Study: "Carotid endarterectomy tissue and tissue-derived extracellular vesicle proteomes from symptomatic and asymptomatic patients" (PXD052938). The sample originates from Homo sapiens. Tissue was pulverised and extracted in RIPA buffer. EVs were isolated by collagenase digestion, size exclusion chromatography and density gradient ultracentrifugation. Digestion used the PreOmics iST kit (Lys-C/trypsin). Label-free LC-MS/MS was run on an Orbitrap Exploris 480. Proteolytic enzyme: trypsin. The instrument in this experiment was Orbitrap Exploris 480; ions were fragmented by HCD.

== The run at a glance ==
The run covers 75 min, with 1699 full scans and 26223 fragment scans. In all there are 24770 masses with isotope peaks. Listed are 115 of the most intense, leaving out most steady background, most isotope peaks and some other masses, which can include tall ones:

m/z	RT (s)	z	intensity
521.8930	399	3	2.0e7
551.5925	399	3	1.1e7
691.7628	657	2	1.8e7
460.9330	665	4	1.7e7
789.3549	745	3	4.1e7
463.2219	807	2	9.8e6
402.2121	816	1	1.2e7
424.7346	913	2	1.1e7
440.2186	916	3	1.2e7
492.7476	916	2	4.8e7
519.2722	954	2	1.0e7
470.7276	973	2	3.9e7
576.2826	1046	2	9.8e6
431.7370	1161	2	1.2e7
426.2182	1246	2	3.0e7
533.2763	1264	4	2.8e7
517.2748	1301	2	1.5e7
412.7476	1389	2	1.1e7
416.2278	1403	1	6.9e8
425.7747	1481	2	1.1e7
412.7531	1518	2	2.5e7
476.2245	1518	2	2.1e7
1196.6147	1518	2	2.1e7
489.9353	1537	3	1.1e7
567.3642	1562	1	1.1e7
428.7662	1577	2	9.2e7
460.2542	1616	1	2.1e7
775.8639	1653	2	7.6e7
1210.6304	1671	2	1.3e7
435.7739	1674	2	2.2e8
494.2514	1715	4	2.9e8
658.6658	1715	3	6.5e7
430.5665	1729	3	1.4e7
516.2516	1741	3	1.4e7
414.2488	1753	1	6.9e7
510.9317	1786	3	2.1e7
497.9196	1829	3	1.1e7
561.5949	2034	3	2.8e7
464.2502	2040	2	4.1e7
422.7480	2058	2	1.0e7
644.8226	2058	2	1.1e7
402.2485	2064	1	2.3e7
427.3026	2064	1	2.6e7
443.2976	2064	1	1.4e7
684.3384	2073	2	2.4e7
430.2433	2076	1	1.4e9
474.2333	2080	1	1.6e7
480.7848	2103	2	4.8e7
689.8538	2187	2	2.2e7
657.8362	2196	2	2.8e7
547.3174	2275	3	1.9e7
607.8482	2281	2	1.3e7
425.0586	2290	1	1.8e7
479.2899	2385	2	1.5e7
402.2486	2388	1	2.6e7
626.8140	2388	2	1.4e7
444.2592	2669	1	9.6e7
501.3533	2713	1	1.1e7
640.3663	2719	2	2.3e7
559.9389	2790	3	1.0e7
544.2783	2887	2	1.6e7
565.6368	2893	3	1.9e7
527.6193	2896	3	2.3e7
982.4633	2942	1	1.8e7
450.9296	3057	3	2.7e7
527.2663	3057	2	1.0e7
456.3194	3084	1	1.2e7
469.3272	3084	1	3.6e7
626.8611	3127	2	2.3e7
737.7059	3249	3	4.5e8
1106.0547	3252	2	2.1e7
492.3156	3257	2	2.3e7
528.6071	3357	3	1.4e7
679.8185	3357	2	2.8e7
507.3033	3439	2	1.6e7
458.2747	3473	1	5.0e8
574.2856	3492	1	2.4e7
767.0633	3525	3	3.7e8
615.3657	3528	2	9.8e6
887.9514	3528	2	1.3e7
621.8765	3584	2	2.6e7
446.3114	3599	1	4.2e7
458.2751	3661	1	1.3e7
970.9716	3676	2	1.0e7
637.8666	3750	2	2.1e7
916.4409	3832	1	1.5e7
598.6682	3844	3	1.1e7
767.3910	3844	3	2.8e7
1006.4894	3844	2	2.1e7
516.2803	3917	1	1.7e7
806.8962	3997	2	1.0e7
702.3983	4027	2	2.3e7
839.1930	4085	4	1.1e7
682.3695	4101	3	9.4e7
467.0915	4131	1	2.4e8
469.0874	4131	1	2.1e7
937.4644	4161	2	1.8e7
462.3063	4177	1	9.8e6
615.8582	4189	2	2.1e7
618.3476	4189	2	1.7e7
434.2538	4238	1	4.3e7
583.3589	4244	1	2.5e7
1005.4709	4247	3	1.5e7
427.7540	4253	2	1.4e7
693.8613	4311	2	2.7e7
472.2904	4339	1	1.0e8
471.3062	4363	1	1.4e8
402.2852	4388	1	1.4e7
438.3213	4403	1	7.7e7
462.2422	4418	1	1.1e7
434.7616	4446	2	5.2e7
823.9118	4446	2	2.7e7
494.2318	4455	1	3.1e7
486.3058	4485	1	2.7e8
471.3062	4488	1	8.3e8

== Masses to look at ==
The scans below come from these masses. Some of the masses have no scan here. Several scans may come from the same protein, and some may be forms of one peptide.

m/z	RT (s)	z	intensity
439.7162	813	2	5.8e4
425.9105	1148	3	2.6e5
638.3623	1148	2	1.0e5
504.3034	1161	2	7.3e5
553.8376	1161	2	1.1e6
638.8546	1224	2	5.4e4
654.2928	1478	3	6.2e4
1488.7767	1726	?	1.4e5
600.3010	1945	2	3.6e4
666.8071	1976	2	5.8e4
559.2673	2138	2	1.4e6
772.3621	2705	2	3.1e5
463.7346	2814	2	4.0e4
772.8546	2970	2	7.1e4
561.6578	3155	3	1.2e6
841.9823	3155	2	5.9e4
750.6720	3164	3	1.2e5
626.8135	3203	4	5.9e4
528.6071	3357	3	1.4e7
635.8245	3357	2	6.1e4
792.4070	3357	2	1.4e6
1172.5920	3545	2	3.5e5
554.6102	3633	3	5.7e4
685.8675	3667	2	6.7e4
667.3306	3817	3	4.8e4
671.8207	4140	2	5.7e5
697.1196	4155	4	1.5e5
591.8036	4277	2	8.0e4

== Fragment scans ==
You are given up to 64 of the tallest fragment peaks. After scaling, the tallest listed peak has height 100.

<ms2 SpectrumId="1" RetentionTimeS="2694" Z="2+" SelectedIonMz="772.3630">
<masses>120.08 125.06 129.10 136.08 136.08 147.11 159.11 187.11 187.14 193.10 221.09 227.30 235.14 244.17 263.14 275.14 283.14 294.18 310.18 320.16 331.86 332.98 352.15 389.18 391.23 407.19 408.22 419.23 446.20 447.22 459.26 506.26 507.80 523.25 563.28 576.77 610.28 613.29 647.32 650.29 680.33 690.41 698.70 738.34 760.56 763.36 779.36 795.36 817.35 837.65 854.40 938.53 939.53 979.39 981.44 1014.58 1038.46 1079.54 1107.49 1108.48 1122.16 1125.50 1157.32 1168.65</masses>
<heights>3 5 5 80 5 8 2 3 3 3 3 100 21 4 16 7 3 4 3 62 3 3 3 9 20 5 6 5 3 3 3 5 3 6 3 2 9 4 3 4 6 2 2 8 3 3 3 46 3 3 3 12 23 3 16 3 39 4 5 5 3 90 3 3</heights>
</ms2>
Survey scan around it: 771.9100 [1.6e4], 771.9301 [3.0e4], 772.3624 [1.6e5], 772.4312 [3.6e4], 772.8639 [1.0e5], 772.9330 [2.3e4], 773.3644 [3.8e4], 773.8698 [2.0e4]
Fragment annotation: 1125.50 [y10] | 136.08 [immonium Y] | 320.16 [b3] | 795.36 [y7] | 1038.46 [y9] | 235.14 [internal-YV-CO] | 391.23 [a4] | 981.44 [y8] | 263.14 [internal-YV] | 389.18 [y7-H2O(2+)] | 610.28 [y5] | 147.11 [y1] | 738.34 [y6] | 408.22 [y3] | 523.25 [y4] | 1108.48 [y10-H2O+i] | 407.19 [internal-GYVS] | 419.23 [b4] | 1107.49 [y10-H2O] | 506.26 [b5] | 129.10 [a2] | 294.18 [y2] | 221.09 [internal-GY] | 187.11 [internal-VS] | 763.36 [prec-H2O(2+)] | 193.10 [internal-GY-CO] | 120.08 [immonium F] | 563.28 [b6] | 159.11 [internal-VS-CO]
Top candidate: VGYVSGWGQSDNFK
Probability: 98%
Alternatives: none close
Source protein: Haptoglobin-related protein (HPR, P00739)

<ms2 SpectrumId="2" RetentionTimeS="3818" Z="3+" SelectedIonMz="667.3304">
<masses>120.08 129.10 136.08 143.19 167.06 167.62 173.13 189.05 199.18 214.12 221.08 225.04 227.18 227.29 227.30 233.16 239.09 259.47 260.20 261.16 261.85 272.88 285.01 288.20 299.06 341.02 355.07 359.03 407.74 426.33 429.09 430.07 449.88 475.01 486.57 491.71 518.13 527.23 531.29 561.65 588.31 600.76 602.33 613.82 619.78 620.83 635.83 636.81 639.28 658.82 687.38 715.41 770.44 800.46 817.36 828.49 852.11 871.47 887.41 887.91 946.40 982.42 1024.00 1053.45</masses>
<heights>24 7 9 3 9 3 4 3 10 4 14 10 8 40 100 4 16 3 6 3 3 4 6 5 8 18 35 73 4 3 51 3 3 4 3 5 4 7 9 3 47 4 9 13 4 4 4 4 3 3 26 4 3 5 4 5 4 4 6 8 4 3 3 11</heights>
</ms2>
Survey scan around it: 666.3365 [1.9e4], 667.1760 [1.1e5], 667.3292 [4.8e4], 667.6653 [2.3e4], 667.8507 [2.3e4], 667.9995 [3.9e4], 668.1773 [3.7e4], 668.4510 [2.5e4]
Fragment annotation: 588.31 [y6] | 687.38 [y7] | 120.08 [immonium F] | 1053.45 [b9] | 199.18 [a2] | 531.29 [y5] | 887.91 [y16(2+)+i] | 227.18 [b2] | 887.41 [y16(2+)] | 800.46 [y8] | 214.12 [y4-NH3(2+)] | 982.42 [b8]
Top candidate: LLEM[Oxidation]EEQAAFLVGSATPR with a sodium ion in place of a proton (+21.982 Da); the site is not settled
Probability: 40%
Alternatives: something unlisted (60%)
Source protein: Amine oxidase [copper-containing] 3 (AOC3, Q16853), if the peptide is right

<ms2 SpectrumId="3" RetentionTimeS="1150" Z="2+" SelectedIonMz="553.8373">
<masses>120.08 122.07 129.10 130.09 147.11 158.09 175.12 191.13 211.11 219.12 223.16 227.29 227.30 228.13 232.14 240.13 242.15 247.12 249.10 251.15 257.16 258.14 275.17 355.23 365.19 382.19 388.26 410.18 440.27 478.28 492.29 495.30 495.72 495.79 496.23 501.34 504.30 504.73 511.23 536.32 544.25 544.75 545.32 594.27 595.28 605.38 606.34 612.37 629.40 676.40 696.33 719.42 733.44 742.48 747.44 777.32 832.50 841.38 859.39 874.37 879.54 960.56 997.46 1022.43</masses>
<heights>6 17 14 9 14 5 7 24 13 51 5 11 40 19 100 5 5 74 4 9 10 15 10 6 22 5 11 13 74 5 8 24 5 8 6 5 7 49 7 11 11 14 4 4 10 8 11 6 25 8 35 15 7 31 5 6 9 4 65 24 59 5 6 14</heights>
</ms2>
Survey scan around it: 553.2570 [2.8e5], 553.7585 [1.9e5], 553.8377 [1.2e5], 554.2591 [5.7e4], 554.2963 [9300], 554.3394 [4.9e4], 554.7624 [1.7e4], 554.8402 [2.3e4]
Fragment annotation: 440.27 [y7(2+)] | 879.54 [y7] | 742.48 [y6] | 629.40 [y5] | 365.19 [b3] | 228.13 [b2] | 258.14 [y2-NH3] | 719.42 [b6] | 129.10 [y1-H2O] | 147.11 [y1] | 211.11 [b2-NH3] | 606.34 [b5] | 388.26 [y3] | 275.17 [y2] | 257.16 [y2-H2O] | 130.09 [y1-NH3] | 832.50 [b7] | 495.79 [y8-NH3(2+)] | 492.29 [internal-HIQL] | 504.30 [y8(2+)] | 612.37 [y5-NH3] | 355.23 [internal-IQL] | 478.28 [b4] | 960.56 [b8] | 501.34 [y4] | 545.32 [prec-NH3(2+)]
Top candidate: VQHIQLLQK
Probability: 99%
Alternatives: none close
Source protein: Fibrinogen alpha chain (FGA, P02671)

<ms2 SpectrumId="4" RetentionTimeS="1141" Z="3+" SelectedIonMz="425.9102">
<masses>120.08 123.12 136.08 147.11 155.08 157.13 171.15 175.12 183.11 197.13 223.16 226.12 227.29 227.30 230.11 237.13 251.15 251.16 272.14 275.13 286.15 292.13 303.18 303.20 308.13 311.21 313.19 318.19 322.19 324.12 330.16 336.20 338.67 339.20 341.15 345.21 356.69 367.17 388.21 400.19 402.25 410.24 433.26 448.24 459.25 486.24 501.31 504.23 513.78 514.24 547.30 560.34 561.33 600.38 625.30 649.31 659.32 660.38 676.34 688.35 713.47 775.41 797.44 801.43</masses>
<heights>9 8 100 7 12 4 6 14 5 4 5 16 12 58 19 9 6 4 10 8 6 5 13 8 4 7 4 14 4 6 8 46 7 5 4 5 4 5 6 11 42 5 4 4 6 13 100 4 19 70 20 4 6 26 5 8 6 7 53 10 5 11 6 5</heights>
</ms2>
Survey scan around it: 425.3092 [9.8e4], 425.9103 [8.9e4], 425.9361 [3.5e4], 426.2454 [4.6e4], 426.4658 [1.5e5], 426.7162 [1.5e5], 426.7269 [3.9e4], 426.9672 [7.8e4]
Fragment annotation: 501.31 [y4] | 676.34 [b6] | 336.20 [b3] | 402.25 [y3] | 600.38 [y5] | 547.30 [b5] | 175.12 [y1] | 318.19 [b3-H2O] | 303.18 [y2] | 775.41 [b7] | 237.13 [b2] | 330.16 [b6-NH3(2+)] | 338.67 [b6(2+)] | 561.33 [y10-NH3(2+)] | 286.15 [y2-NH3] | 659.32 [b6-NH3] | 388.21 [b7(2+)] | 410.24 [internal-VVPN] | 433.26 [b4] | 251.16 [y4(2+)] | 197.13 [internal-VP] | 341.15 [internal-PNE]
Top candidate: HVVPNEVVVQR
Probability: 99%
Alternatives: none close
Source protein: Gelsolin (GSN, P06396)

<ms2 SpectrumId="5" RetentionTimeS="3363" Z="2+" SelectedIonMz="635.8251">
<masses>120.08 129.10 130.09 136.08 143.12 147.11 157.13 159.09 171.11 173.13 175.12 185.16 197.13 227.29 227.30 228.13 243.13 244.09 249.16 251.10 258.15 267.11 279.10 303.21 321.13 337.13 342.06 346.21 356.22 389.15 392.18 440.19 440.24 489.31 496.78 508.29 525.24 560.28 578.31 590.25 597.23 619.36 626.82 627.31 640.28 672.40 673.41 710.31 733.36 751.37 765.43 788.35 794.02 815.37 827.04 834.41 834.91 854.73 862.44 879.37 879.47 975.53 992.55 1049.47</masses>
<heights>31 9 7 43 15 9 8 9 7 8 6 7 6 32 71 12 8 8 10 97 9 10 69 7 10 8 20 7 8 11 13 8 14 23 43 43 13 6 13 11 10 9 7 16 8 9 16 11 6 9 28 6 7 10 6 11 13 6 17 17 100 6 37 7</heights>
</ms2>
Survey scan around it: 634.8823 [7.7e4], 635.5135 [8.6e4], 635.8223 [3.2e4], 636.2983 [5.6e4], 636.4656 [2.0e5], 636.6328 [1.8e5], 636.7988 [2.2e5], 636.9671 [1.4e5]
Fragment annotation: 879.47 [y7] | 251.10 [a2] | 279.10 [b2] | 496.78 [y8(2+)] | 136.08 [immonium Y] | 992.55 [y8] | 120.08 [immonium F] | 765.43 [y6] | 489.31 [y4] | 862.44 [y7-NH3] | 627.31 [prec-NH3(2+)] | 440.24 [y7(2+)] | 392.18 [b3] | 578.31 [y9(2+)] | 228.13 [internal-IN] | 619.36 [y5-NH3] | 147.11 [y1] | 129.10 [y1-H2O] | 244.09 [internal-NE] | 626.82 [prec-H2O(2+)] | 303.21 [y2] | 130.09 [y1-NH3] | 975.53 [y8-NH3]
Top candidate: DYINEFSVRK
Probability: 99%
Alternatives: none close
Source protein: Complement component C9 (C9, P02748)

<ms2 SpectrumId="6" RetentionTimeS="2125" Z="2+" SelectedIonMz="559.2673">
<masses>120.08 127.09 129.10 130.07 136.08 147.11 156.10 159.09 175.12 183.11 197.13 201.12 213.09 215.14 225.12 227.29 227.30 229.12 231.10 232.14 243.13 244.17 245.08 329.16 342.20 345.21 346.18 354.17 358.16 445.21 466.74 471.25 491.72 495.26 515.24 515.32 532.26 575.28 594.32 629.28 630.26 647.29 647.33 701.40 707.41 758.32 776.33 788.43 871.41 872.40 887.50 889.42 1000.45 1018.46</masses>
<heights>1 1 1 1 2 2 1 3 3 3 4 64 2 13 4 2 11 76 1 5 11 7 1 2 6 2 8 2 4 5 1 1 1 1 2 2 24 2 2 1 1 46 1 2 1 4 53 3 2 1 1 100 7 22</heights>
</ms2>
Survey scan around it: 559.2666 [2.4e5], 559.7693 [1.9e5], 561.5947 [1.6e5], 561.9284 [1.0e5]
Fragment annotation: 889.42 [y7] | 229.12 [b2] | 201.12 [a2] | 776.33 [y6] | 647.29 [y5] | 532.26 [y4] | 1018.46 [y8] | 215.14 [internal-EL-CO] | 243.13 [internal-EL] | 346.18 [y3] | 1000.45 [y8-H2O] | 342.20 [b3] | 445.21 [y7(2+)] | 232.14 [y2] | 758.32 [y6-H2O] | 358.16 [internal-LED] | 225.12 [internal-EL-H2O] | 159.09 [immonium W] | 175.12 [y1] | 329.16 [y3-NH3] | 871.41 [y7-H2O] | 515.24 [y4-NH3] | 630.26 [y5-NH3] | 471.25 [b4] | 629.28 [y5-H2O] | 245.08 [internal-ED] | 872.40 [y7-NH3]
Top candidate: VELEDWNGR
Probability: 99%
Alternatives: none close
Source protein: Fibrinogen gamma chain (FGG, P02679)

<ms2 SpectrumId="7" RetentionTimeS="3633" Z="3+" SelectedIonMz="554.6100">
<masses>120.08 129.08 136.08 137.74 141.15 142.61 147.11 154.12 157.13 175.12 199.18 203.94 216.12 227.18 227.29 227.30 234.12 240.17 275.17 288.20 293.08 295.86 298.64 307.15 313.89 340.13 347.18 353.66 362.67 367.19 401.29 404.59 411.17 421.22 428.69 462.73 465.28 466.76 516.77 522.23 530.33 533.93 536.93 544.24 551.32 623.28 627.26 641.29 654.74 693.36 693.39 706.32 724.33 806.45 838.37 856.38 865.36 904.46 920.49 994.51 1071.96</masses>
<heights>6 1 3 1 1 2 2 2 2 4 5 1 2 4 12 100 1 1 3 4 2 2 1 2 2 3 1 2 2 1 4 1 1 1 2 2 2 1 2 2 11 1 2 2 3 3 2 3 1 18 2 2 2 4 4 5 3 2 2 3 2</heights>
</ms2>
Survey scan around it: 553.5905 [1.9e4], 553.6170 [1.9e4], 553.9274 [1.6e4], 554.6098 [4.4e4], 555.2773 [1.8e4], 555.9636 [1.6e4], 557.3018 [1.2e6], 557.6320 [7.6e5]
Fragment annotation: 693.36 [y5] | 530.33 [y4] | 856.38 [b8] | 401.29 [y3] | 838.37 [b8-H2O] | 288.20 [y2] | 806.45 [y6] | 175.12 [y1] | 641.29 [b6] | 623.28 [b6-H2O] | 340.13 [b3] | 362.67 [b7-H2O(2+)] | 522.23 [b5-H2O] | 724.33 [b7-H2O] | 428.69 [b8(2+)] | 920.49 [y7] | 347.18 [y5(2+)]
Top candidate: DSHSLTTNIM[Dioxidation]EILR
Probability: 90%
Alternatives: none close
Source protein: Fibrinogen alpha chain (FGA, P02671)

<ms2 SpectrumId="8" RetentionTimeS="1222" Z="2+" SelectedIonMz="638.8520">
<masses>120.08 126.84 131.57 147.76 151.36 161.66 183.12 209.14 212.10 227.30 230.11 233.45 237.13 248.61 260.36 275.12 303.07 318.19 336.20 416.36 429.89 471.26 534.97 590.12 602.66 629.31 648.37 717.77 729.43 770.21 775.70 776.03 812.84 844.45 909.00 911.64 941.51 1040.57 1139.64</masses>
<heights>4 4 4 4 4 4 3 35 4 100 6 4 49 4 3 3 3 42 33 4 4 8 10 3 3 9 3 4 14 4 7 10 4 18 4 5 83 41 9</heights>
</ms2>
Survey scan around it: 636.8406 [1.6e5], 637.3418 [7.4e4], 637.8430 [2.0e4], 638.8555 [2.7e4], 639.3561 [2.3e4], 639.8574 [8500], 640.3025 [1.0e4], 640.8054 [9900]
Fragment annotation: 941.51 [y8] | 237.13 [b2] | 318.19 [b3-H2O] | 1040.57 [y9] | 209.14 [a2] | 336.20 [b3] | 844.45 [y7] | 729.43 [y6] | 1139.64 [y10] | 471.26 [y8(2+)]
Top candidate: HVVPN[Deamidated]EVVVQR
Probability: 98%
Alternatives: none close
Source protein: Gelsolin (GSN, P06396)

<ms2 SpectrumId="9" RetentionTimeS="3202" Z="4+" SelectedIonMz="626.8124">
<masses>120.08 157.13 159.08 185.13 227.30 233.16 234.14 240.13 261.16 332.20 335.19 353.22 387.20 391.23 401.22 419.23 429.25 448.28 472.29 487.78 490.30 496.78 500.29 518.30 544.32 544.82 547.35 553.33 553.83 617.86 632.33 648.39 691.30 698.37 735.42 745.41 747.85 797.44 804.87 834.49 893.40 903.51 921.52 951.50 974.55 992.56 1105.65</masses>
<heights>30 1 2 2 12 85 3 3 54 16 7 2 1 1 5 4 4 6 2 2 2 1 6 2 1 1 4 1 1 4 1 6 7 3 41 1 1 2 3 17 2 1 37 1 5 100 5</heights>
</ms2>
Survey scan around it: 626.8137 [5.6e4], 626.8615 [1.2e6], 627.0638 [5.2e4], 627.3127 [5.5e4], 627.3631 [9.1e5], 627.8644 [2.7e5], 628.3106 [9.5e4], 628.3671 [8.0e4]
Fragment annotation: 691.30 [b12(2+)] | 804.87 [b14(2+)] | 234.14 [y2] | 698.37 [y6] | 797.44 [y7] | 747.85 [b13(2+)]
Top candidate: DELLRHDSGDQDINVVSTYISK
Probability: 90%
Alternatives: none close
Source protein: 5'-nucleotidase (NT5E, P21589)
Likely also present: FLASVSTVLTSK [z=2] - 261.16 [b2] | 332.20 [b3] | 335.19 [y3] | 419.23 [b4] | 448.28 [y4] | 518.30 [b5] | 547.35 [y5] | 648.39 [y6] | 735.42 [y7] | 834.49 [y8] | 921.52 [y9] | 992.56 [y10] | 1105.65 [y11]

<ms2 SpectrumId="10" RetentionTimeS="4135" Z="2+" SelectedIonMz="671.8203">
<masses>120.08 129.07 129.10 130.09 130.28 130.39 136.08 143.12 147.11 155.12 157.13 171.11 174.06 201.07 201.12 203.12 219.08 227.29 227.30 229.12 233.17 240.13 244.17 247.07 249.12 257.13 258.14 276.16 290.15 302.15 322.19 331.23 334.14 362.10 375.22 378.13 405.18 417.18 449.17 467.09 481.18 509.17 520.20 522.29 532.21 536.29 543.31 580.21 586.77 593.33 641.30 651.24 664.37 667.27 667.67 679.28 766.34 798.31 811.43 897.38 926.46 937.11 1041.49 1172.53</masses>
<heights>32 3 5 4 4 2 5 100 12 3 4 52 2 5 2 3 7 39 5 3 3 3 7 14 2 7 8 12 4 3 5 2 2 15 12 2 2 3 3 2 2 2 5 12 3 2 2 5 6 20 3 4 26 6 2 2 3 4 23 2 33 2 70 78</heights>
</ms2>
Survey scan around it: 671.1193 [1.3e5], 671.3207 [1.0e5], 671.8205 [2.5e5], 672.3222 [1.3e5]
Fragment annotation: 143.12 [a2] | 1172.53 [y10] | 1041.49 [y9] | 171.11 [b2] | 926.46 [y8] | 120.08 [immonium F] | 664.37 [y6] | 811.43 [y7] | 593.33 [y5] | 362.10 [internal-MDD] | 247.07 [internal-MD] | 522.29 [y4] | 147.11 [y1] | 276.16 [y2] | 375.22 [y3] | 258.14 [y2-H2O] | 219.08 [internal-MD-CO] | 586.77 [y10(2+)] | 129.10 [y1-H2O] | 130.09 [y1-NH3] | 290.15 [internal-FAA] | 417.18 [b4] | 302.15 [b3] | 449.17 [internal-DDFA] | 229.12 [internal-VE] | 532.21 [b5] | 334.14 [internal-DFA] | 509.17 [internal-MDDF] | 201.12 [internal-VE-CO] | 679.28 [b6] | 378.13 [internal-DDF] | 405.18 [internal-DFAA]
Top candidate: AVMDDFAAFVEK
Probability: 99%
Alternatives: none close
Source protein: Albumin (ALB, P02768)

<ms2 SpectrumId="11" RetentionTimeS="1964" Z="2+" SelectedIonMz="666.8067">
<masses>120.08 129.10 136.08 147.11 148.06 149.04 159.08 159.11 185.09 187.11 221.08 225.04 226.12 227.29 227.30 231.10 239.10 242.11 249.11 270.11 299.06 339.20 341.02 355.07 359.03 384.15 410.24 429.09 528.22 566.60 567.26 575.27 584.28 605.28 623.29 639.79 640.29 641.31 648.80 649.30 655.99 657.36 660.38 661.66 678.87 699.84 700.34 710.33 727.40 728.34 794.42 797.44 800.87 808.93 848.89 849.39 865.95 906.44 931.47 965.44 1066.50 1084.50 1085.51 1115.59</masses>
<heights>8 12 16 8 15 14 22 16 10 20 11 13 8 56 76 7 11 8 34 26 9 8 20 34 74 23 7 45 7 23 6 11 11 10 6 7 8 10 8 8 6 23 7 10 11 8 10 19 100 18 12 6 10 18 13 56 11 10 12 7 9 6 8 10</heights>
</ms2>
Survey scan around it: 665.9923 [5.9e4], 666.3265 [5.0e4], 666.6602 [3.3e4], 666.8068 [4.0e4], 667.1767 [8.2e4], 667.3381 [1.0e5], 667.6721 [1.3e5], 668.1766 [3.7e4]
Fragment annotation: 249.11 [y2] | 159.08 [a2] | 710.33 [b7-H2O] | 728.34 [b7] | 148.06 [y1] | 584.28 [b12-H2O(2+)] | 641.31 [b6] | 700.34 [a7] | 605.28 [y6] | 1066.50 [b11-H2O] | 1085.51 [b11+i] | 120.08 [immonium F] | 965.44 [b10-H2O] | 528.22 [b5] | 231.10 [y2-H2O] | 1084.50 [b11] | 623.29 [b6-H2O]
Top candidate: EGFGHLSPTGTTE
Probability: 90%
Alternatives: none close
Source protein: Fibrinogen gamma chain (FGG, P02679)

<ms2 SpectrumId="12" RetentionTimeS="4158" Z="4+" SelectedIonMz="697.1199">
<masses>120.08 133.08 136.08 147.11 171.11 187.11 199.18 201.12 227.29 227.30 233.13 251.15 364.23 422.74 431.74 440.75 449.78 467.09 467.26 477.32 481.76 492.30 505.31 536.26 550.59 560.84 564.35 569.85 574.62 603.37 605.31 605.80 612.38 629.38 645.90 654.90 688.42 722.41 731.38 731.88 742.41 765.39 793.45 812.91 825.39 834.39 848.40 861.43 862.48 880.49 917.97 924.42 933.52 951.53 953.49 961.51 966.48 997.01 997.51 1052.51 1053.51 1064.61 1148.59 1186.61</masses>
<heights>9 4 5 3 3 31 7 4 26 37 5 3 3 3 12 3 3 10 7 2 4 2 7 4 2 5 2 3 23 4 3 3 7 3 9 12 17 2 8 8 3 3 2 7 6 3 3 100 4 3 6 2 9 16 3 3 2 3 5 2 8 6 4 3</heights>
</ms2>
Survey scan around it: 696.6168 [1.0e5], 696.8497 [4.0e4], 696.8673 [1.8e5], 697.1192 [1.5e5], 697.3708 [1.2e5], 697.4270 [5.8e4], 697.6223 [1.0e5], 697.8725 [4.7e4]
Fragment annotation: 861.43 [y14(2+)] | 574.62 [y14(3+)] | 951.53 [b9] | 431.74 [b8-H2O(2+)] | 933.52 [b9-H2O] | 731.88 [y12(2+)+i] | 731.38 [y12(2+)] | 467.26 [b9-H2O(2+)] | 812.91 [y13(2+)] | 1064.61 [b10] | 917.97 [y15(2+)] | 997.51 [y17(2+)+i] | 136.08 [immonium Y] | 536.26 [y4] | 862.48 [b8-H2O] | 201.12 [internal-IS] | 880.49 [b8] | 364.23 [b3] | 953.49 [y16(2+)] | 251.15 [b2] | 997.01 [y17(2+)] | 440.75 [b8(2+)] | 477.32 [b4] | 793.45 [b7] | 564.35 [b5]
Top candidate: IHLISTQSAIPYALRVELEDW[Trp->Kynurenin]NGR
Probability: 35%
Alternatives: something unlisted (65%)
Source protein: Fibrinogen gamma chain (FGG, P02679), if the peptide is right

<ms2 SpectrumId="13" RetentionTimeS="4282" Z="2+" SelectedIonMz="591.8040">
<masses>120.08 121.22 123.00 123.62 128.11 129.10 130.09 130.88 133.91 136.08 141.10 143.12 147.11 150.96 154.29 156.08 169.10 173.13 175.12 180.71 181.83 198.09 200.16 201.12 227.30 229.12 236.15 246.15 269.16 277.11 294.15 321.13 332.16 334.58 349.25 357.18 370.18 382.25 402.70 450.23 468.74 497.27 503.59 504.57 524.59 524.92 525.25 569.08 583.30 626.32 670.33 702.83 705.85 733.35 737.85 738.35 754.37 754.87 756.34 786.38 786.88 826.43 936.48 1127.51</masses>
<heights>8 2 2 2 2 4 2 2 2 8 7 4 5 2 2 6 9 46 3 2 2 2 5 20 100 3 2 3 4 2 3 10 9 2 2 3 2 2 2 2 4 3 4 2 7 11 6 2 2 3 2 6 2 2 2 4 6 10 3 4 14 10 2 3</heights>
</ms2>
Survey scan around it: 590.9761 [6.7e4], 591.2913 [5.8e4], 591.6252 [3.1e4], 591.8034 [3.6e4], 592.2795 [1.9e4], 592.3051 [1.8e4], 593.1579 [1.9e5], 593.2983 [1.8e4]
Fragment annotation: 201.12 [a2] | 826.43 [y7] | 156.08 [y1] | 468.74 [y8-H2O(2+)] | 269.16 [y2] | 626.32 [y5] | 357.18 [b3] | 497.27 [y4] | 229.12 [b2] | 583.30 [prec-NH3(2+)] | 936.48 [y8-H2O] | 382.25 [y3]
Top candidate: DLQSLEDILH
Probability: 95%
Alternatives: none close
Source protein: Fibrinogen gamma chain (FGG, P02679)

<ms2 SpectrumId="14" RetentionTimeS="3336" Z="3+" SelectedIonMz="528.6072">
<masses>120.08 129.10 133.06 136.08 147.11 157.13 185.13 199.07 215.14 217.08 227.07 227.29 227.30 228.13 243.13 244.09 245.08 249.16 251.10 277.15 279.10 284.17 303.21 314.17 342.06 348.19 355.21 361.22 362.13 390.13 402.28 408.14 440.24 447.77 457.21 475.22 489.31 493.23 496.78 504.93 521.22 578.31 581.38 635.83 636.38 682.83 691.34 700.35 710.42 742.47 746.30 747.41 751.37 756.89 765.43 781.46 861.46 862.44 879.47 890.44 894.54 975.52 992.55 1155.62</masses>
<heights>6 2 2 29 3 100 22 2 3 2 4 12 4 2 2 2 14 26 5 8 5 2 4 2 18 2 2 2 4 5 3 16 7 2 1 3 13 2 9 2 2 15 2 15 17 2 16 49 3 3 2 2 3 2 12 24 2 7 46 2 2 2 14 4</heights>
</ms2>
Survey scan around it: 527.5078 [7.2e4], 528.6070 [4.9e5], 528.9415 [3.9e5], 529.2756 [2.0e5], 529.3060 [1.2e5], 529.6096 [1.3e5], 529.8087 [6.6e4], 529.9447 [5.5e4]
Relative to scan 5, the neutral mass is about 313.16 Da heavier. The two peak together, so the shorter may have broken off the longer in the ion source. The peaks in common include that scan's y2, y4, y6, y7, y7(2+), y8, y8(2+) and y9(2+).
Fragment annotation: 157.13 [a2] | 700.35 [y11(2+)] | 879.47 [y7] | 136.08 [immonium Y] | 249.16 [internal-YI-CO] | 185.13 [b2] | 636.38 [y5] | 691.34 [y11-H2O(2+)] | 408.14 [internal-EDY] | 578.31 [y9(2+)] | 635.83 [y10(2+)] | 992.55 [y8] | 245.08 [internal-ED] | 489.31 [y4] | 765.43 [y6] | 496.78 [y8(2+)] | 277.15 [internal-YI] | 440.24 [y7(2+)] | 862.44 [y7-NH3] | 120.08 [immonium F] | 251.10 [internal-DY-CO] | 390.13 [internal-EDY-H2O] | 279.10 [internal-DY] | 227.07 [internal-ED-H2O] | 303.21 [y2] | 1155.62 [y9] | 402.28 [y3] | 147.11 [y1] | 215.14 [internal-IE-CO] | 244.09 [internal-NE] | 975.52 [y8-NH3] | 756.89 [y12(2+)] | 129.10 [y1-H2O] | 314.17 [b3] | 243.13 [internal-IE] | 521.22 [internal-IEDY] | 861.46 [y7-H2O] | 217.08 [internal-ED-CO] | 747.41 [y6-H2O] | 228.13 [internal-IN] | 504.93 [y12(3+)]
Top candidate: AIEDYINEFSVRK
Probability: 99%
Alternatives: none close
Source protein: Complement component C9 (C9, P02748)

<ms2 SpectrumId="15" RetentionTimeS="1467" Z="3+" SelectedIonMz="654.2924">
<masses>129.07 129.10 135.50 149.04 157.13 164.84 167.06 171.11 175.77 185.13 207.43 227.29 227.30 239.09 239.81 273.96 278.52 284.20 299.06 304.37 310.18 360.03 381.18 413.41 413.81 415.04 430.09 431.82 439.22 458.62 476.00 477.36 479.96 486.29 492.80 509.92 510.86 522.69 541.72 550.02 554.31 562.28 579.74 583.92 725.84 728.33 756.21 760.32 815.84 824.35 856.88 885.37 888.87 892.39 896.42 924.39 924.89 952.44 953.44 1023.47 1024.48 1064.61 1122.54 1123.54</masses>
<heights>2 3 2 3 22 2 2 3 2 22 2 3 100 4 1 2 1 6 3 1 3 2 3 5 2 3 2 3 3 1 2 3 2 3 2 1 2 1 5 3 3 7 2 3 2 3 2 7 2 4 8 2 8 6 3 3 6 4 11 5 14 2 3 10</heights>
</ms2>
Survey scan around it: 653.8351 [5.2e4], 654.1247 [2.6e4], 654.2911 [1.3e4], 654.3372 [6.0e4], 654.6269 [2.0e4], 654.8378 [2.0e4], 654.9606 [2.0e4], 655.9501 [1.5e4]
Fragment annotation: 185.13 [b2] | 157.13 [a2] | 888.87 [y14(2+)] | 856.88 [y14-CH4SO(2+)] | 760.32 [y12(2+)] | 924.89 [y15(2+)+i] | 892.39 [y15-CH4SO(2+)] | 824.35 [y13(2+)] | 924.39 [y15(2+)] | 728.33 [y12-CH4SO(2+)] | 129.10 [y1-H2O] | 381.18 [y3] | 815.84 [y13-NH3(2+)] | 885.37 [y7]
Top candidate: LAEQAERYDEM[Oxidation]VESM[Oxidation]K
Probability: 90%
Alternatives: none close
Source protein: 14-3-3 protein epsilon (YWHAE, P62258)
Likely also present: AIVAGDQNVEYK [z=2] - 284.20 [b3] | 310.18 [y2] | 439.22 [y3] | 952.44 [y8] | 1023.47 [y9] | 1122.54 [y10]

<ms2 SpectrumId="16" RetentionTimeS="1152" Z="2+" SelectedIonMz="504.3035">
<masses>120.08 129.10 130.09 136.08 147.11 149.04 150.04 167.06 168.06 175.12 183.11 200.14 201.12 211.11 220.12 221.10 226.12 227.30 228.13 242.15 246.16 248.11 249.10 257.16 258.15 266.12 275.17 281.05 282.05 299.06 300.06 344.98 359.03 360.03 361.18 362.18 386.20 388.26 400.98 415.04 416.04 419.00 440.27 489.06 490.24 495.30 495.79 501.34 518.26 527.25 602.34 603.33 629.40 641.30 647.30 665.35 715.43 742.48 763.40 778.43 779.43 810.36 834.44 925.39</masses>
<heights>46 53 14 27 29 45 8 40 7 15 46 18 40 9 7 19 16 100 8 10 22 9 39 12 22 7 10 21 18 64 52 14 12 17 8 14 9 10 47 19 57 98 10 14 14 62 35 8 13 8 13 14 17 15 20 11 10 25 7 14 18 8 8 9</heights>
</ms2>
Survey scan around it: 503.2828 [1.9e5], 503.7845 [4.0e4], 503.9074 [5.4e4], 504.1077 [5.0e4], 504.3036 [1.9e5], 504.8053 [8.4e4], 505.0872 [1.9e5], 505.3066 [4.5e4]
Compared with scan 3, the neutral mass is about 99.07 Da lighter. The two peak together, so the shorter may have broken off the longer in the ion source. The peaks in common include that scan's y1, y2, y3, y4, y5, y6 and y7(2+). Moved by the same mass: that scan's b3 to 266.12 (b2 here).
Fragment annotation: 495.30 [prec-H2O(2+)] | 129.10 [y1-H2O] | 249.10 [b2-NH3] | 495.79 [prec-NH3(2+)] | 147.11 [y1] | 742.48 [y6] | 258.15 [y2-NH3] | 629.40 [y5] | 130.09 [y1-NH3] | 362.18 [b3-NH3] | 490.24 [b4-NH3] | 603.33 [b5-NH3] | 602.34 [b5-H2O] | 257.16 [y2-H2O] | 440.27 [y7(2+)] | 275.17 [y2] | 388.26 [y3] | 715.43 [b6-H2O] | 248.11 [b2-H2O] | 501.34 [y4] | 266.12 [b2]
Top candidate: QHIQLLQK
Probability: 99%
Alternatives: none close
Source protein: Fibrinogen alpha chain (FGA, P02671)

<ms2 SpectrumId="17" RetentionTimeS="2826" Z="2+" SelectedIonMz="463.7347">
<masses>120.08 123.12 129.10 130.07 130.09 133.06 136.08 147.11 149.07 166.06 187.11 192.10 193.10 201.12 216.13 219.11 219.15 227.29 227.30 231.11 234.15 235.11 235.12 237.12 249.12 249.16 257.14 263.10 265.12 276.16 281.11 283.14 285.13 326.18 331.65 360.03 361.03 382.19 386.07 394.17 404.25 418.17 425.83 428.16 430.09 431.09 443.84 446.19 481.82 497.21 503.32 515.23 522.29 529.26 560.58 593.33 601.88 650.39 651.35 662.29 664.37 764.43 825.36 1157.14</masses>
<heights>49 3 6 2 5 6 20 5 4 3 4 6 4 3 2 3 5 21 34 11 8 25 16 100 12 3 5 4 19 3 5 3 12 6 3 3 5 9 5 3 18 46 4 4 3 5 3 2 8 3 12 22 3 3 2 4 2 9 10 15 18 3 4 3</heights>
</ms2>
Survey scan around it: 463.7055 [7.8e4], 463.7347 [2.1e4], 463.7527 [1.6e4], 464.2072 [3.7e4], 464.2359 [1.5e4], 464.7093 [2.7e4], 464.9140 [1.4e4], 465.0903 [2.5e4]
Relative to scan 10, the neutral mass is about 416.17 Da lighter. Recurring here: that scan's y1, y2, y4, y5 and y6. Moved by the same mass: that scan's b6 to 263.10 (b2 here).
Fragment annotation: 120.08 [immonium F] | 235.11 [a2] | 664.37 [y6] | 129.10 [y1-H2O] | 130.09 [y1-NH3] | 147.11 [y1] | 263.10 [b2] | 593.33 [y5] | 276.16 [y2] | 522.29 [y4]
Top candidate: DFAAFVEK
Probability: 80%
Alternatives: something unlisted (20%)
Source protein: Albumin (ALB, P02768), if the peptide is right

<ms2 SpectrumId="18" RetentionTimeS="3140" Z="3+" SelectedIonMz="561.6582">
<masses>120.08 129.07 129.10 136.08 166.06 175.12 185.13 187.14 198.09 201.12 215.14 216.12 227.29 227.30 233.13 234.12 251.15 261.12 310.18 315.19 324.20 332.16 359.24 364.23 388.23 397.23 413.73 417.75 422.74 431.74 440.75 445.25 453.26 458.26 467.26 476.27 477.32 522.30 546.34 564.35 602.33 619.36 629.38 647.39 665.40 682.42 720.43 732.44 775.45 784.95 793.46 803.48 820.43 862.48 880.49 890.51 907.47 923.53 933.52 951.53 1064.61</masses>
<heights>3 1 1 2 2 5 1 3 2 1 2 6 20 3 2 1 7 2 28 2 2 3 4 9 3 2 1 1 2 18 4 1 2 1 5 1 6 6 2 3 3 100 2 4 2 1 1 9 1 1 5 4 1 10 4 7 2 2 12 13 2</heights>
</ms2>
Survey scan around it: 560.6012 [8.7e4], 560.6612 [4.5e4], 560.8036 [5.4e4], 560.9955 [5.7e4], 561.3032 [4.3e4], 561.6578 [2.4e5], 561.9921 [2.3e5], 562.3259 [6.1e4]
Fragment annotation: 619.36 [y5] | 310.18 [y5(2+)] | 431.74 [b8-H2O(2+)] | 951.53 [b9] | 933.52 [b9-H2O] | 862.48 [b8-H2O] | 364.23 [b3] | 732.44 [y6] | 890.51 [y8] | 251.15 [b2] | 522.30 [y4] | 477.32 [b4] | 467.26 [b9-H2O(2+)] | 793.46 [b7] | 175.12 [y1] | 803.48 [y7] | 647.39 [b6-H2O] | 359.24 [y3] | 880.49 [b8] | 440.75 [b8(2+)] | 564.35 [b5] | 602.33 [y5-NH3] | 332.16 [internal-PYA] | 388.23 [b7-H2O(2+)] | 665.40 [b6] | 233.13 [internal-PY-CO] | 1064.61 [b10] | 136.08 [immonium Y] | 397.23 [b7(2+)] | 324.20 [b6-H2O(2+)] | 546.34 [b5-H2O] | 923.53 [a9] | 261.12 [internal-PY] | 445.25 [internal-AIPY] | 775.45 [b7-H2O] | 185.13 [internal-AI] | 201.12 [internal-IS] | 476.27 [b9(2+)]
Top candidate: IHLISTQSAIPYALR
Probability: 99%
Alternatives: none close
Source protein: Fibrinogen gamma chain (FGG, P02679)

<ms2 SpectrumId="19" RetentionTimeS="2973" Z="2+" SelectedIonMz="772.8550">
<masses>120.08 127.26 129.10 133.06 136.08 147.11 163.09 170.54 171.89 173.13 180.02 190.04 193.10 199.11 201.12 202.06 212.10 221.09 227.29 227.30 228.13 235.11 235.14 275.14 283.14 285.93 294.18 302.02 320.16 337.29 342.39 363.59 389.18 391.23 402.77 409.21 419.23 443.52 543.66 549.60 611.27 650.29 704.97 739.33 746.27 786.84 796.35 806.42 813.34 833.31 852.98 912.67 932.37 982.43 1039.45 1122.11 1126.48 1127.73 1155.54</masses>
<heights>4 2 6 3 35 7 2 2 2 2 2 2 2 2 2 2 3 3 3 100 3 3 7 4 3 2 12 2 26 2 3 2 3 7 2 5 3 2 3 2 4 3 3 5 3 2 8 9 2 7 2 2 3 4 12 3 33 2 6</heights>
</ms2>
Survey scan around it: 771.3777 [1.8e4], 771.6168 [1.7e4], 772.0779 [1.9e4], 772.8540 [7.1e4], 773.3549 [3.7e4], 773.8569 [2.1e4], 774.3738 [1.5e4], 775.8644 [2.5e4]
Relative to scan 1, the neutral mass is about 0.98 Da heavier. Shared peaks include scan 1's b3, b4, y1 and y2. Moved by the same mass: that scan's y3 to 409.21, y5 to 611.27, y6 to 739.33, y7 to 796.35, y8 to 982.43.
Fragment annotation: 136.08 [immonium Y] | 1126.48 [y10] | 320.16 [b3] | 1039.45 [y9] | 294.18 [y2] | 796.35 [y7] | 147.11 [y1] | 391.23 [a4] | 129.10 [a2] | 409.21 [y3] | 739.33 [y6] | 982.43 [y8] | 611.27 [y5] | 120.08 [immonium F] | 221.09 [internal-GY] | 419.23 [b4] | 193.10 [internal-GY-CO]
Top candidate: VGYVSGWGQSDN[Deamidated]FK
Probability: 99%
Alternatives: none close
Source protein: Haptoglobin-related protein (HPR, P00739)

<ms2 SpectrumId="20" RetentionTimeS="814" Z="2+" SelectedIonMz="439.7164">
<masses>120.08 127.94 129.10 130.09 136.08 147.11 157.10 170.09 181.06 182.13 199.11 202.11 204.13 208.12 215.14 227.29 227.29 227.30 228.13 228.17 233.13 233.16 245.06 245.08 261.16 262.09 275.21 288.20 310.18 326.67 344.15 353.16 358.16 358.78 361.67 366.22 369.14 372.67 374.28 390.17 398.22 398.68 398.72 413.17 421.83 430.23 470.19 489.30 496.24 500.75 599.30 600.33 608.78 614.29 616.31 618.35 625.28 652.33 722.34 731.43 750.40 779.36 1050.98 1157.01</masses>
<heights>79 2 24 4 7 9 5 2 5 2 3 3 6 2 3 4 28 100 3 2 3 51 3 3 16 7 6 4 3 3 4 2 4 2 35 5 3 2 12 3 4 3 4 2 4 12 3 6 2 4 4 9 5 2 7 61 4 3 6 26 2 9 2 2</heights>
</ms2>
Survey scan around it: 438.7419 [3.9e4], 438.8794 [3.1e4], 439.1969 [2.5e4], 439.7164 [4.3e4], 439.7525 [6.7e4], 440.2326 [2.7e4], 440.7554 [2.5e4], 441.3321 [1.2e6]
Fragment annotation: 361.67 [y6(2+)] | 129.10 [a2] | 779.36 [y7] | 136.08 [immonium Y] | 722.34 [y6] | 157.10 [b2] | 625.28 [y5] | 310.18 [y2] | 353.16 [y6-NH3(2+)] | 496.24 [y4]
Top candidate: VGPEADKY
Probability: 80%
Alternatives: something unlisted (20%)
Source protein: Fibrinogen gamma chain (FGG, P02679), if the peptide is right

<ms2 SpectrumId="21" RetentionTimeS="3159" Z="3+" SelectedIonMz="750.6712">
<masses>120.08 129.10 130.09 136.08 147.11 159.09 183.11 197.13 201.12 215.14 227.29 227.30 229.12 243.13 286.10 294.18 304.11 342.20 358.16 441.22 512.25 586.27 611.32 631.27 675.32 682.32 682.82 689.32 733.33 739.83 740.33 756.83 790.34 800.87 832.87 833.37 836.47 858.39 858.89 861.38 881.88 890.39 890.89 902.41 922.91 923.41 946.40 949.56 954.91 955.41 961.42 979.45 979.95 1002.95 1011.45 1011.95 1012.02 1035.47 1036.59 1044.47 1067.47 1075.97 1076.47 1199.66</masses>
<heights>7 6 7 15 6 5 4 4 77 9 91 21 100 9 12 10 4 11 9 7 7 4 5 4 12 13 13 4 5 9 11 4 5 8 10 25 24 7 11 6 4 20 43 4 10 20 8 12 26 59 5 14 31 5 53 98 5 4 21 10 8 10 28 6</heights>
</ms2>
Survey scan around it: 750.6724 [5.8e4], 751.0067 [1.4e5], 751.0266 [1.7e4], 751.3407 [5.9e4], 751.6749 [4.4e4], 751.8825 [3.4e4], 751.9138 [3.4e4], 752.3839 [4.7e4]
Relative to scan 6, the neutral mass is about 1132.47 Da heavier. The peaks in common include that scan's b2 and b3. Moved by the same mass, divided by the ion's charge: that scan's y7(2+) to 1011.45 (y17(2+) here).
Fragment annotation: 229.12 [b2] | 1011.95 [y17(2+)+i] | 201.12 [a2] | 1011.45 [y17(2+)] | 979.95 [y17-CH4SO(2+)+i] | 954.91 [y16(2+)] | 923.41 [y16-CH4SO(2+)+i] | 890.39 [y15(2+)] | 136.08 [immonium Y] | 979.45 [y17-CH4SO(2+)] | 682.82 [y12(2+)+i] | 682.32 [y12(2+)] | 675.32 [y5] | 342.20 [b3] | 858.89 [y15-CH4SO(2+)+i] | 740.33 [y13(2+)+i] | 294.18 [y2] | 832.87 [y14(2+)] | 1075.97 [y18(2+)] | 922.91 [y16-CH4SO(2+)] | 739.83 [y13(2+)] | 358.16 [internal-LED] | 243.13 [internal-EL] | 215.14 [internal-EL-CO] | 800.87 [y14-CH4SO(2+)] | 946.40 [y16-NH3(2+)] | 441.22 [y3] | 858.39 [y15-CH4SO(2+)] | 130.09 [y1-NH3] | 120.08 [immonium F] | 512.25 [y4] | 129.10 [y1-H2O] | 147.11 [y1] | 861.38 [y7] | 159.09 [immonium W] | 611.32 [y5-CH4SO] | 790.34 [y6] | 586.27 [b5] | 881.88 [y15-NH3(2+)]
Top candidate: VELEDWN[Deamidated]GRTSTADYAM[Oxidation]FK
Probability: 90%
Alternatives: none close
Source protein: Fibrinogen gamma chain (FGG, P02679)

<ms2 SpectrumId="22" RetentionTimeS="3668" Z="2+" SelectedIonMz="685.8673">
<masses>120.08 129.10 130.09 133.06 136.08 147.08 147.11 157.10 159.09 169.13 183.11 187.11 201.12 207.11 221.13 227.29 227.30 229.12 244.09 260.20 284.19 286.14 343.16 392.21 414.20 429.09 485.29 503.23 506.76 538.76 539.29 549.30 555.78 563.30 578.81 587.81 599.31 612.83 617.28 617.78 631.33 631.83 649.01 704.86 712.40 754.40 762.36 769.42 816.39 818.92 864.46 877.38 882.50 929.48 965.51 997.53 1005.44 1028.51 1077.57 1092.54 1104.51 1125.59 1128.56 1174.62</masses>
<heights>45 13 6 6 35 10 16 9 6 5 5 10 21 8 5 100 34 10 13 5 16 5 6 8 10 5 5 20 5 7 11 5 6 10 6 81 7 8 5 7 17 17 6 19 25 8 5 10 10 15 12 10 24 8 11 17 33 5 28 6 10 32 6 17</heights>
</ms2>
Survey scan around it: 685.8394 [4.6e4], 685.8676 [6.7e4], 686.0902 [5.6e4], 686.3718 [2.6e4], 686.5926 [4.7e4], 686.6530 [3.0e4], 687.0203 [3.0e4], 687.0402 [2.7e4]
Fragment annotation: 1125.59 [b10] | 712.40 [b6] | 882.50 [b8] | 997.53 [b9] | 187.11 [a2] | 769.42 [b7] | 563.30 [b10(2+)] | 147.08 [y2] | 612.83 [b11(2+)] | 599.31 [b5]
Top candidate: DVDRIIGLDQVAG
Probability: 99%
Alternatives: none close
Source protein: Myosin-9 (MYH9, P35579)

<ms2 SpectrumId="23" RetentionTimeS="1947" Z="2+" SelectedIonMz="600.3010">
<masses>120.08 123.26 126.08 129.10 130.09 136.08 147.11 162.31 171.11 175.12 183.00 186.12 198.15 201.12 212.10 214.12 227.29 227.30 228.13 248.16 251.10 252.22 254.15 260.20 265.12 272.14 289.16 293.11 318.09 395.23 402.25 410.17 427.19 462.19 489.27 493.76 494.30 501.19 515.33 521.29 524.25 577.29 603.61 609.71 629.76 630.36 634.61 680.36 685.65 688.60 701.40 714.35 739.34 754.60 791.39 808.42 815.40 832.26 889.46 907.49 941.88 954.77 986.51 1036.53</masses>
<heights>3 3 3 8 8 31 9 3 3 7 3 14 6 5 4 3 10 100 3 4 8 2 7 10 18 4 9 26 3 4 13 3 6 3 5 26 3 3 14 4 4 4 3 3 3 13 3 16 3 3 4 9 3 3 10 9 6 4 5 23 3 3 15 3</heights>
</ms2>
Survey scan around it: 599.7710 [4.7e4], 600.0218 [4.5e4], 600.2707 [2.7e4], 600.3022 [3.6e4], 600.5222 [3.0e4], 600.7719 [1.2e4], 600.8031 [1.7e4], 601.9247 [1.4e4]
Fragment annotation: 136.08 [immonium Y] | 293.11 [b2] | 907.49 [y8] | 265.12 [a2] | 680.36 [y6] | 791.39 [y7-NH3] | 147.11 [y1] | 808.42 [y7] | 129.10 [y1-H2O] | 130.09 [y1-NH3] | 395.23 [y3] | 248.16 [y2] | 120.08 [immonium F] | 1036.53 [y9] | 494.30 [y4]
Top candidate: YEVQGEVFTK
Probability: 99%
Alternatives: none close
Source protein: C-reactive protein (CRP, P02741)

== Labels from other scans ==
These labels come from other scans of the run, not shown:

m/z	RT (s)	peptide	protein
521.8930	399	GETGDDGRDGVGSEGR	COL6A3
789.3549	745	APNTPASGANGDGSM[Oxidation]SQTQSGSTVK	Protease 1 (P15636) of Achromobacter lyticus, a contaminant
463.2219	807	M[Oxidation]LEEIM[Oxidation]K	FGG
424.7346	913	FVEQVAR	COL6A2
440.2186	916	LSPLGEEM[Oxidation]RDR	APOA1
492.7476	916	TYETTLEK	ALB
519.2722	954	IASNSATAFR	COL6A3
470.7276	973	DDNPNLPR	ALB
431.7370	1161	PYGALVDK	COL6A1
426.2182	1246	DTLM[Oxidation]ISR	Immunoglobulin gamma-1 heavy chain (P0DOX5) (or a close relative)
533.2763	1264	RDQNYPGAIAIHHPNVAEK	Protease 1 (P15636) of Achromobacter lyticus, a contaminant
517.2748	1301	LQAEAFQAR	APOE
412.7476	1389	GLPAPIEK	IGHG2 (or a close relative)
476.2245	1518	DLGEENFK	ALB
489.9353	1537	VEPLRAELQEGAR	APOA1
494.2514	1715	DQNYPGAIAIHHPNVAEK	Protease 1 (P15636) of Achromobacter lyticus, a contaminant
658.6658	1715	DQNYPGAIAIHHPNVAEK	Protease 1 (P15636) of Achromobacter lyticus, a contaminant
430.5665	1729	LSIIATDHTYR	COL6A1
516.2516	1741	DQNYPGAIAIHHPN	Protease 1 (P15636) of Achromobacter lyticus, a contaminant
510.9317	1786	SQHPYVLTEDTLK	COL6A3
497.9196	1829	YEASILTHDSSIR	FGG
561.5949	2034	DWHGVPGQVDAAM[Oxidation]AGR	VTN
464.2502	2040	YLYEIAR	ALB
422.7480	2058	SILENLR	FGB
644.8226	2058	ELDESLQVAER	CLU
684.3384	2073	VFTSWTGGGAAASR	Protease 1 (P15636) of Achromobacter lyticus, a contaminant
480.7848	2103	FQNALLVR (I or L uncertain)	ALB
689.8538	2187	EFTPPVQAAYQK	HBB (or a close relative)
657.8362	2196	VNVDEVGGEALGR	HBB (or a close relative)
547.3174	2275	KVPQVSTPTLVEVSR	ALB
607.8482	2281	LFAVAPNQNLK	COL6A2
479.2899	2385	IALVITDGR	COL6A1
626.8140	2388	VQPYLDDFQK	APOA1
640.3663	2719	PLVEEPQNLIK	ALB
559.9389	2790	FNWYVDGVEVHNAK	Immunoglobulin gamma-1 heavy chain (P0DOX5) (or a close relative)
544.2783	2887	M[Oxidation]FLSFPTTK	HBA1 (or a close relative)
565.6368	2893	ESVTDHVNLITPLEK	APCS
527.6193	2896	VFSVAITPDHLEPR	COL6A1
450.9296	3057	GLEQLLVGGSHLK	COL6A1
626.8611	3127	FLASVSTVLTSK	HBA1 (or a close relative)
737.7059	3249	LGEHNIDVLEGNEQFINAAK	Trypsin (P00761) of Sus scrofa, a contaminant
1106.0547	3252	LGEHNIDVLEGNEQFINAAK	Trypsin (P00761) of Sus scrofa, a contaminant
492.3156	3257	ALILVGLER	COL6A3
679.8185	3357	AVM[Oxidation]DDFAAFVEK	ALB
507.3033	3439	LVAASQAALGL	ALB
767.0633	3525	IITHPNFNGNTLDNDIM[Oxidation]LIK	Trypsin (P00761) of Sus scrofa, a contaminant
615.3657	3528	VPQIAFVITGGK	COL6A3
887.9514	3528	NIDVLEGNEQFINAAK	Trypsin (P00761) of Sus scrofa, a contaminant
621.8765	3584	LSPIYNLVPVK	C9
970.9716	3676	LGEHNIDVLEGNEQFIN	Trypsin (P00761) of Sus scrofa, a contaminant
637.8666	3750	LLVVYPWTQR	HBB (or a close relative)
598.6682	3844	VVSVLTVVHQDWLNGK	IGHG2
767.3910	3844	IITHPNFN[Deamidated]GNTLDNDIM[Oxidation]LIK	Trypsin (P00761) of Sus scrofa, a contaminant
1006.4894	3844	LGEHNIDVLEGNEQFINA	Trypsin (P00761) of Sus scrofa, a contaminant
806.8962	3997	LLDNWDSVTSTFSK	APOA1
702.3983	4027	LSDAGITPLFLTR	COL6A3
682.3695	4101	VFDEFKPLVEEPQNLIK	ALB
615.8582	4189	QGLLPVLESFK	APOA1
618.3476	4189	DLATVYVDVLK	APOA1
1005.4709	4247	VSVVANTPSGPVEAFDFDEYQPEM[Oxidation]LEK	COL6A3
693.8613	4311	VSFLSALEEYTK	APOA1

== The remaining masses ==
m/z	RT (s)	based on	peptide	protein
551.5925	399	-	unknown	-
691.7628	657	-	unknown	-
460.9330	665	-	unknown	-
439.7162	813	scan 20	VGPEADKY (uncertain)	FGG, if the peptide is right
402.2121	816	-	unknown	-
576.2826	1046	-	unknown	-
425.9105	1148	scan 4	HVVPNEVVVQR	GSN
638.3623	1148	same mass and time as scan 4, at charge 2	HVVPNEVVVQR	GSN
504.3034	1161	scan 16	QHIQLLQK	FGA
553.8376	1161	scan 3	VQHIQLLQK	FGA
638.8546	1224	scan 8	HVVPN[Deamidated]EVVVQR	GSN
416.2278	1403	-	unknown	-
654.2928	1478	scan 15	LAEQAERYDEM[Oxidation]VESM[Oxidation]K	YWHAE
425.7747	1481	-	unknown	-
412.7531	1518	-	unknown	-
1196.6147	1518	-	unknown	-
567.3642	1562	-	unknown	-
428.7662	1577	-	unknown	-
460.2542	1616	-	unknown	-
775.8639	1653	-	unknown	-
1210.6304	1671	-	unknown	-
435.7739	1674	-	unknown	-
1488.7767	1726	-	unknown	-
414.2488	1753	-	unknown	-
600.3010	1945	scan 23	YEVQGEVFTK	CRP
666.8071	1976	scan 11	EGFGHLSPTGTTE	FGG
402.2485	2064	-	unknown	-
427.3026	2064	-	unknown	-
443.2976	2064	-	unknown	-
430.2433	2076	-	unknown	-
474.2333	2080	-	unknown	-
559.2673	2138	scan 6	VELEDWNGR	FGG
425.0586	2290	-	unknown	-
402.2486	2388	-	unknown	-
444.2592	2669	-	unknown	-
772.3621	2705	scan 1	VGYVSGWGQSDNFK	HPR
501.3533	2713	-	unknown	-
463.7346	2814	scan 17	DFAAFVEK (uncertain)	ALB, if the peptide is right
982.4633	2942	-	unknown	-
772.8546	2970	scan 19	VGYVSGWGQSDN[Deamidated]FK	HPR
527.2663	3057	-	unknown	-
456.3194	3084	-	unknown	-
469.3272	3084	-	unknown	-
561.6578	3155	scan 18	IHLISTQSAIPYALR	FGG
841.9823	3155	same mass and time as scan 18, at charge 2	IHLISTQSAIPYALR	FGG
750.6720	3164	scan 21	VELEDWN[Deamidated]GRTSTADYAM[Oxidation]FK	FGG
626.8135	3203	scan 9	DELLRHDSGDQDINVVSTYISK	NT5E
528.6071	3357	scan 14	AIEDYINEFSVRK	C9
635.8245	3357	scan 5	DYINEFSVRK	C9
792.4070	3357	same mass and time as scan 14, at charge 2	AIEDYINEFSVRK	C9
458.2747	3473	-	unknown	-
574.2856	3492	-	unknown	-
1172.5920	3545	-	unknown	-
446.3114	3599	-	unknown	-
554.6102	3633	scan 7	DSHSLTTNIM[Dioxidation]EILR	FGA
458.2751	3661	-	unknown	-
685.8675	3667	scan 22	DVDRIIGLDQVAG	MYH9
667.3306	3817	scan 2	LLEM[Oxidation]EEQAAFLVGSATPR + a sodium ion in place of a proton (+21.982 Da) (site open) (only a guess)	AOC3, if the peptide is right
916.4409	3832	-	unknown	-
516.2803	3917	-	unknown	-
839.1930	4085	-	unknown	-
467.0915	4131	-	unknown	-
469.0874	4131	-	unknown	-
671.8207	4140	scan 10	AVMDDFAAFVEK	ALB
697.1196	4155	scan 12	IHLISTQSAIPYALRVELEDW[Trp->Kynurenin]NGR (only a guess)	FGG, if the peptide is right
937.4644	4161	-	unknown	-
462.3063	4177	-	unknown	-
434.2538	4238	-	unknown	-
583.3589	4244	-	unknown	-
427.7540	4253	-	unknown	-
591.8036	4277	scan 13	DLQSLEDILH	FGG
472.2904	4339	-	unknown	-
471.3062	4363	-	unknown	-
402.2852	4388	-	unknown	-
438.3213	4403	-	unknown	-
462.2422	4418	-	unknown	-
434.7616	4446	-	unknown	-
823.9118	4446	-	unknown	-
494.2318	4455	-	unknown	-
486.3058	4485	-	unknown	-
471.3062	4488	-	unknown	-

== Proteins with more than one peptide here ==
- Scans 3, 7 and 16: 3 peptides of Fibrinogen alpha chain (FGA, P02671). These scans cover residues 101-114 and 149-157 of its 866 residues.
- Scans 5 and 14: 2 peptides of Complement component C9 (C9, P02748). These scans cover residues 497-509 of its 559 residues.
- Scans 6, 11, 13, 18 and 21: 5 peptides of Fibrinogen gamma chain (FGG, P02679). These scans cover residues 65-74, 239-251 and 259-292 of its 453 residues. Scans 12 and 20 may belong here too.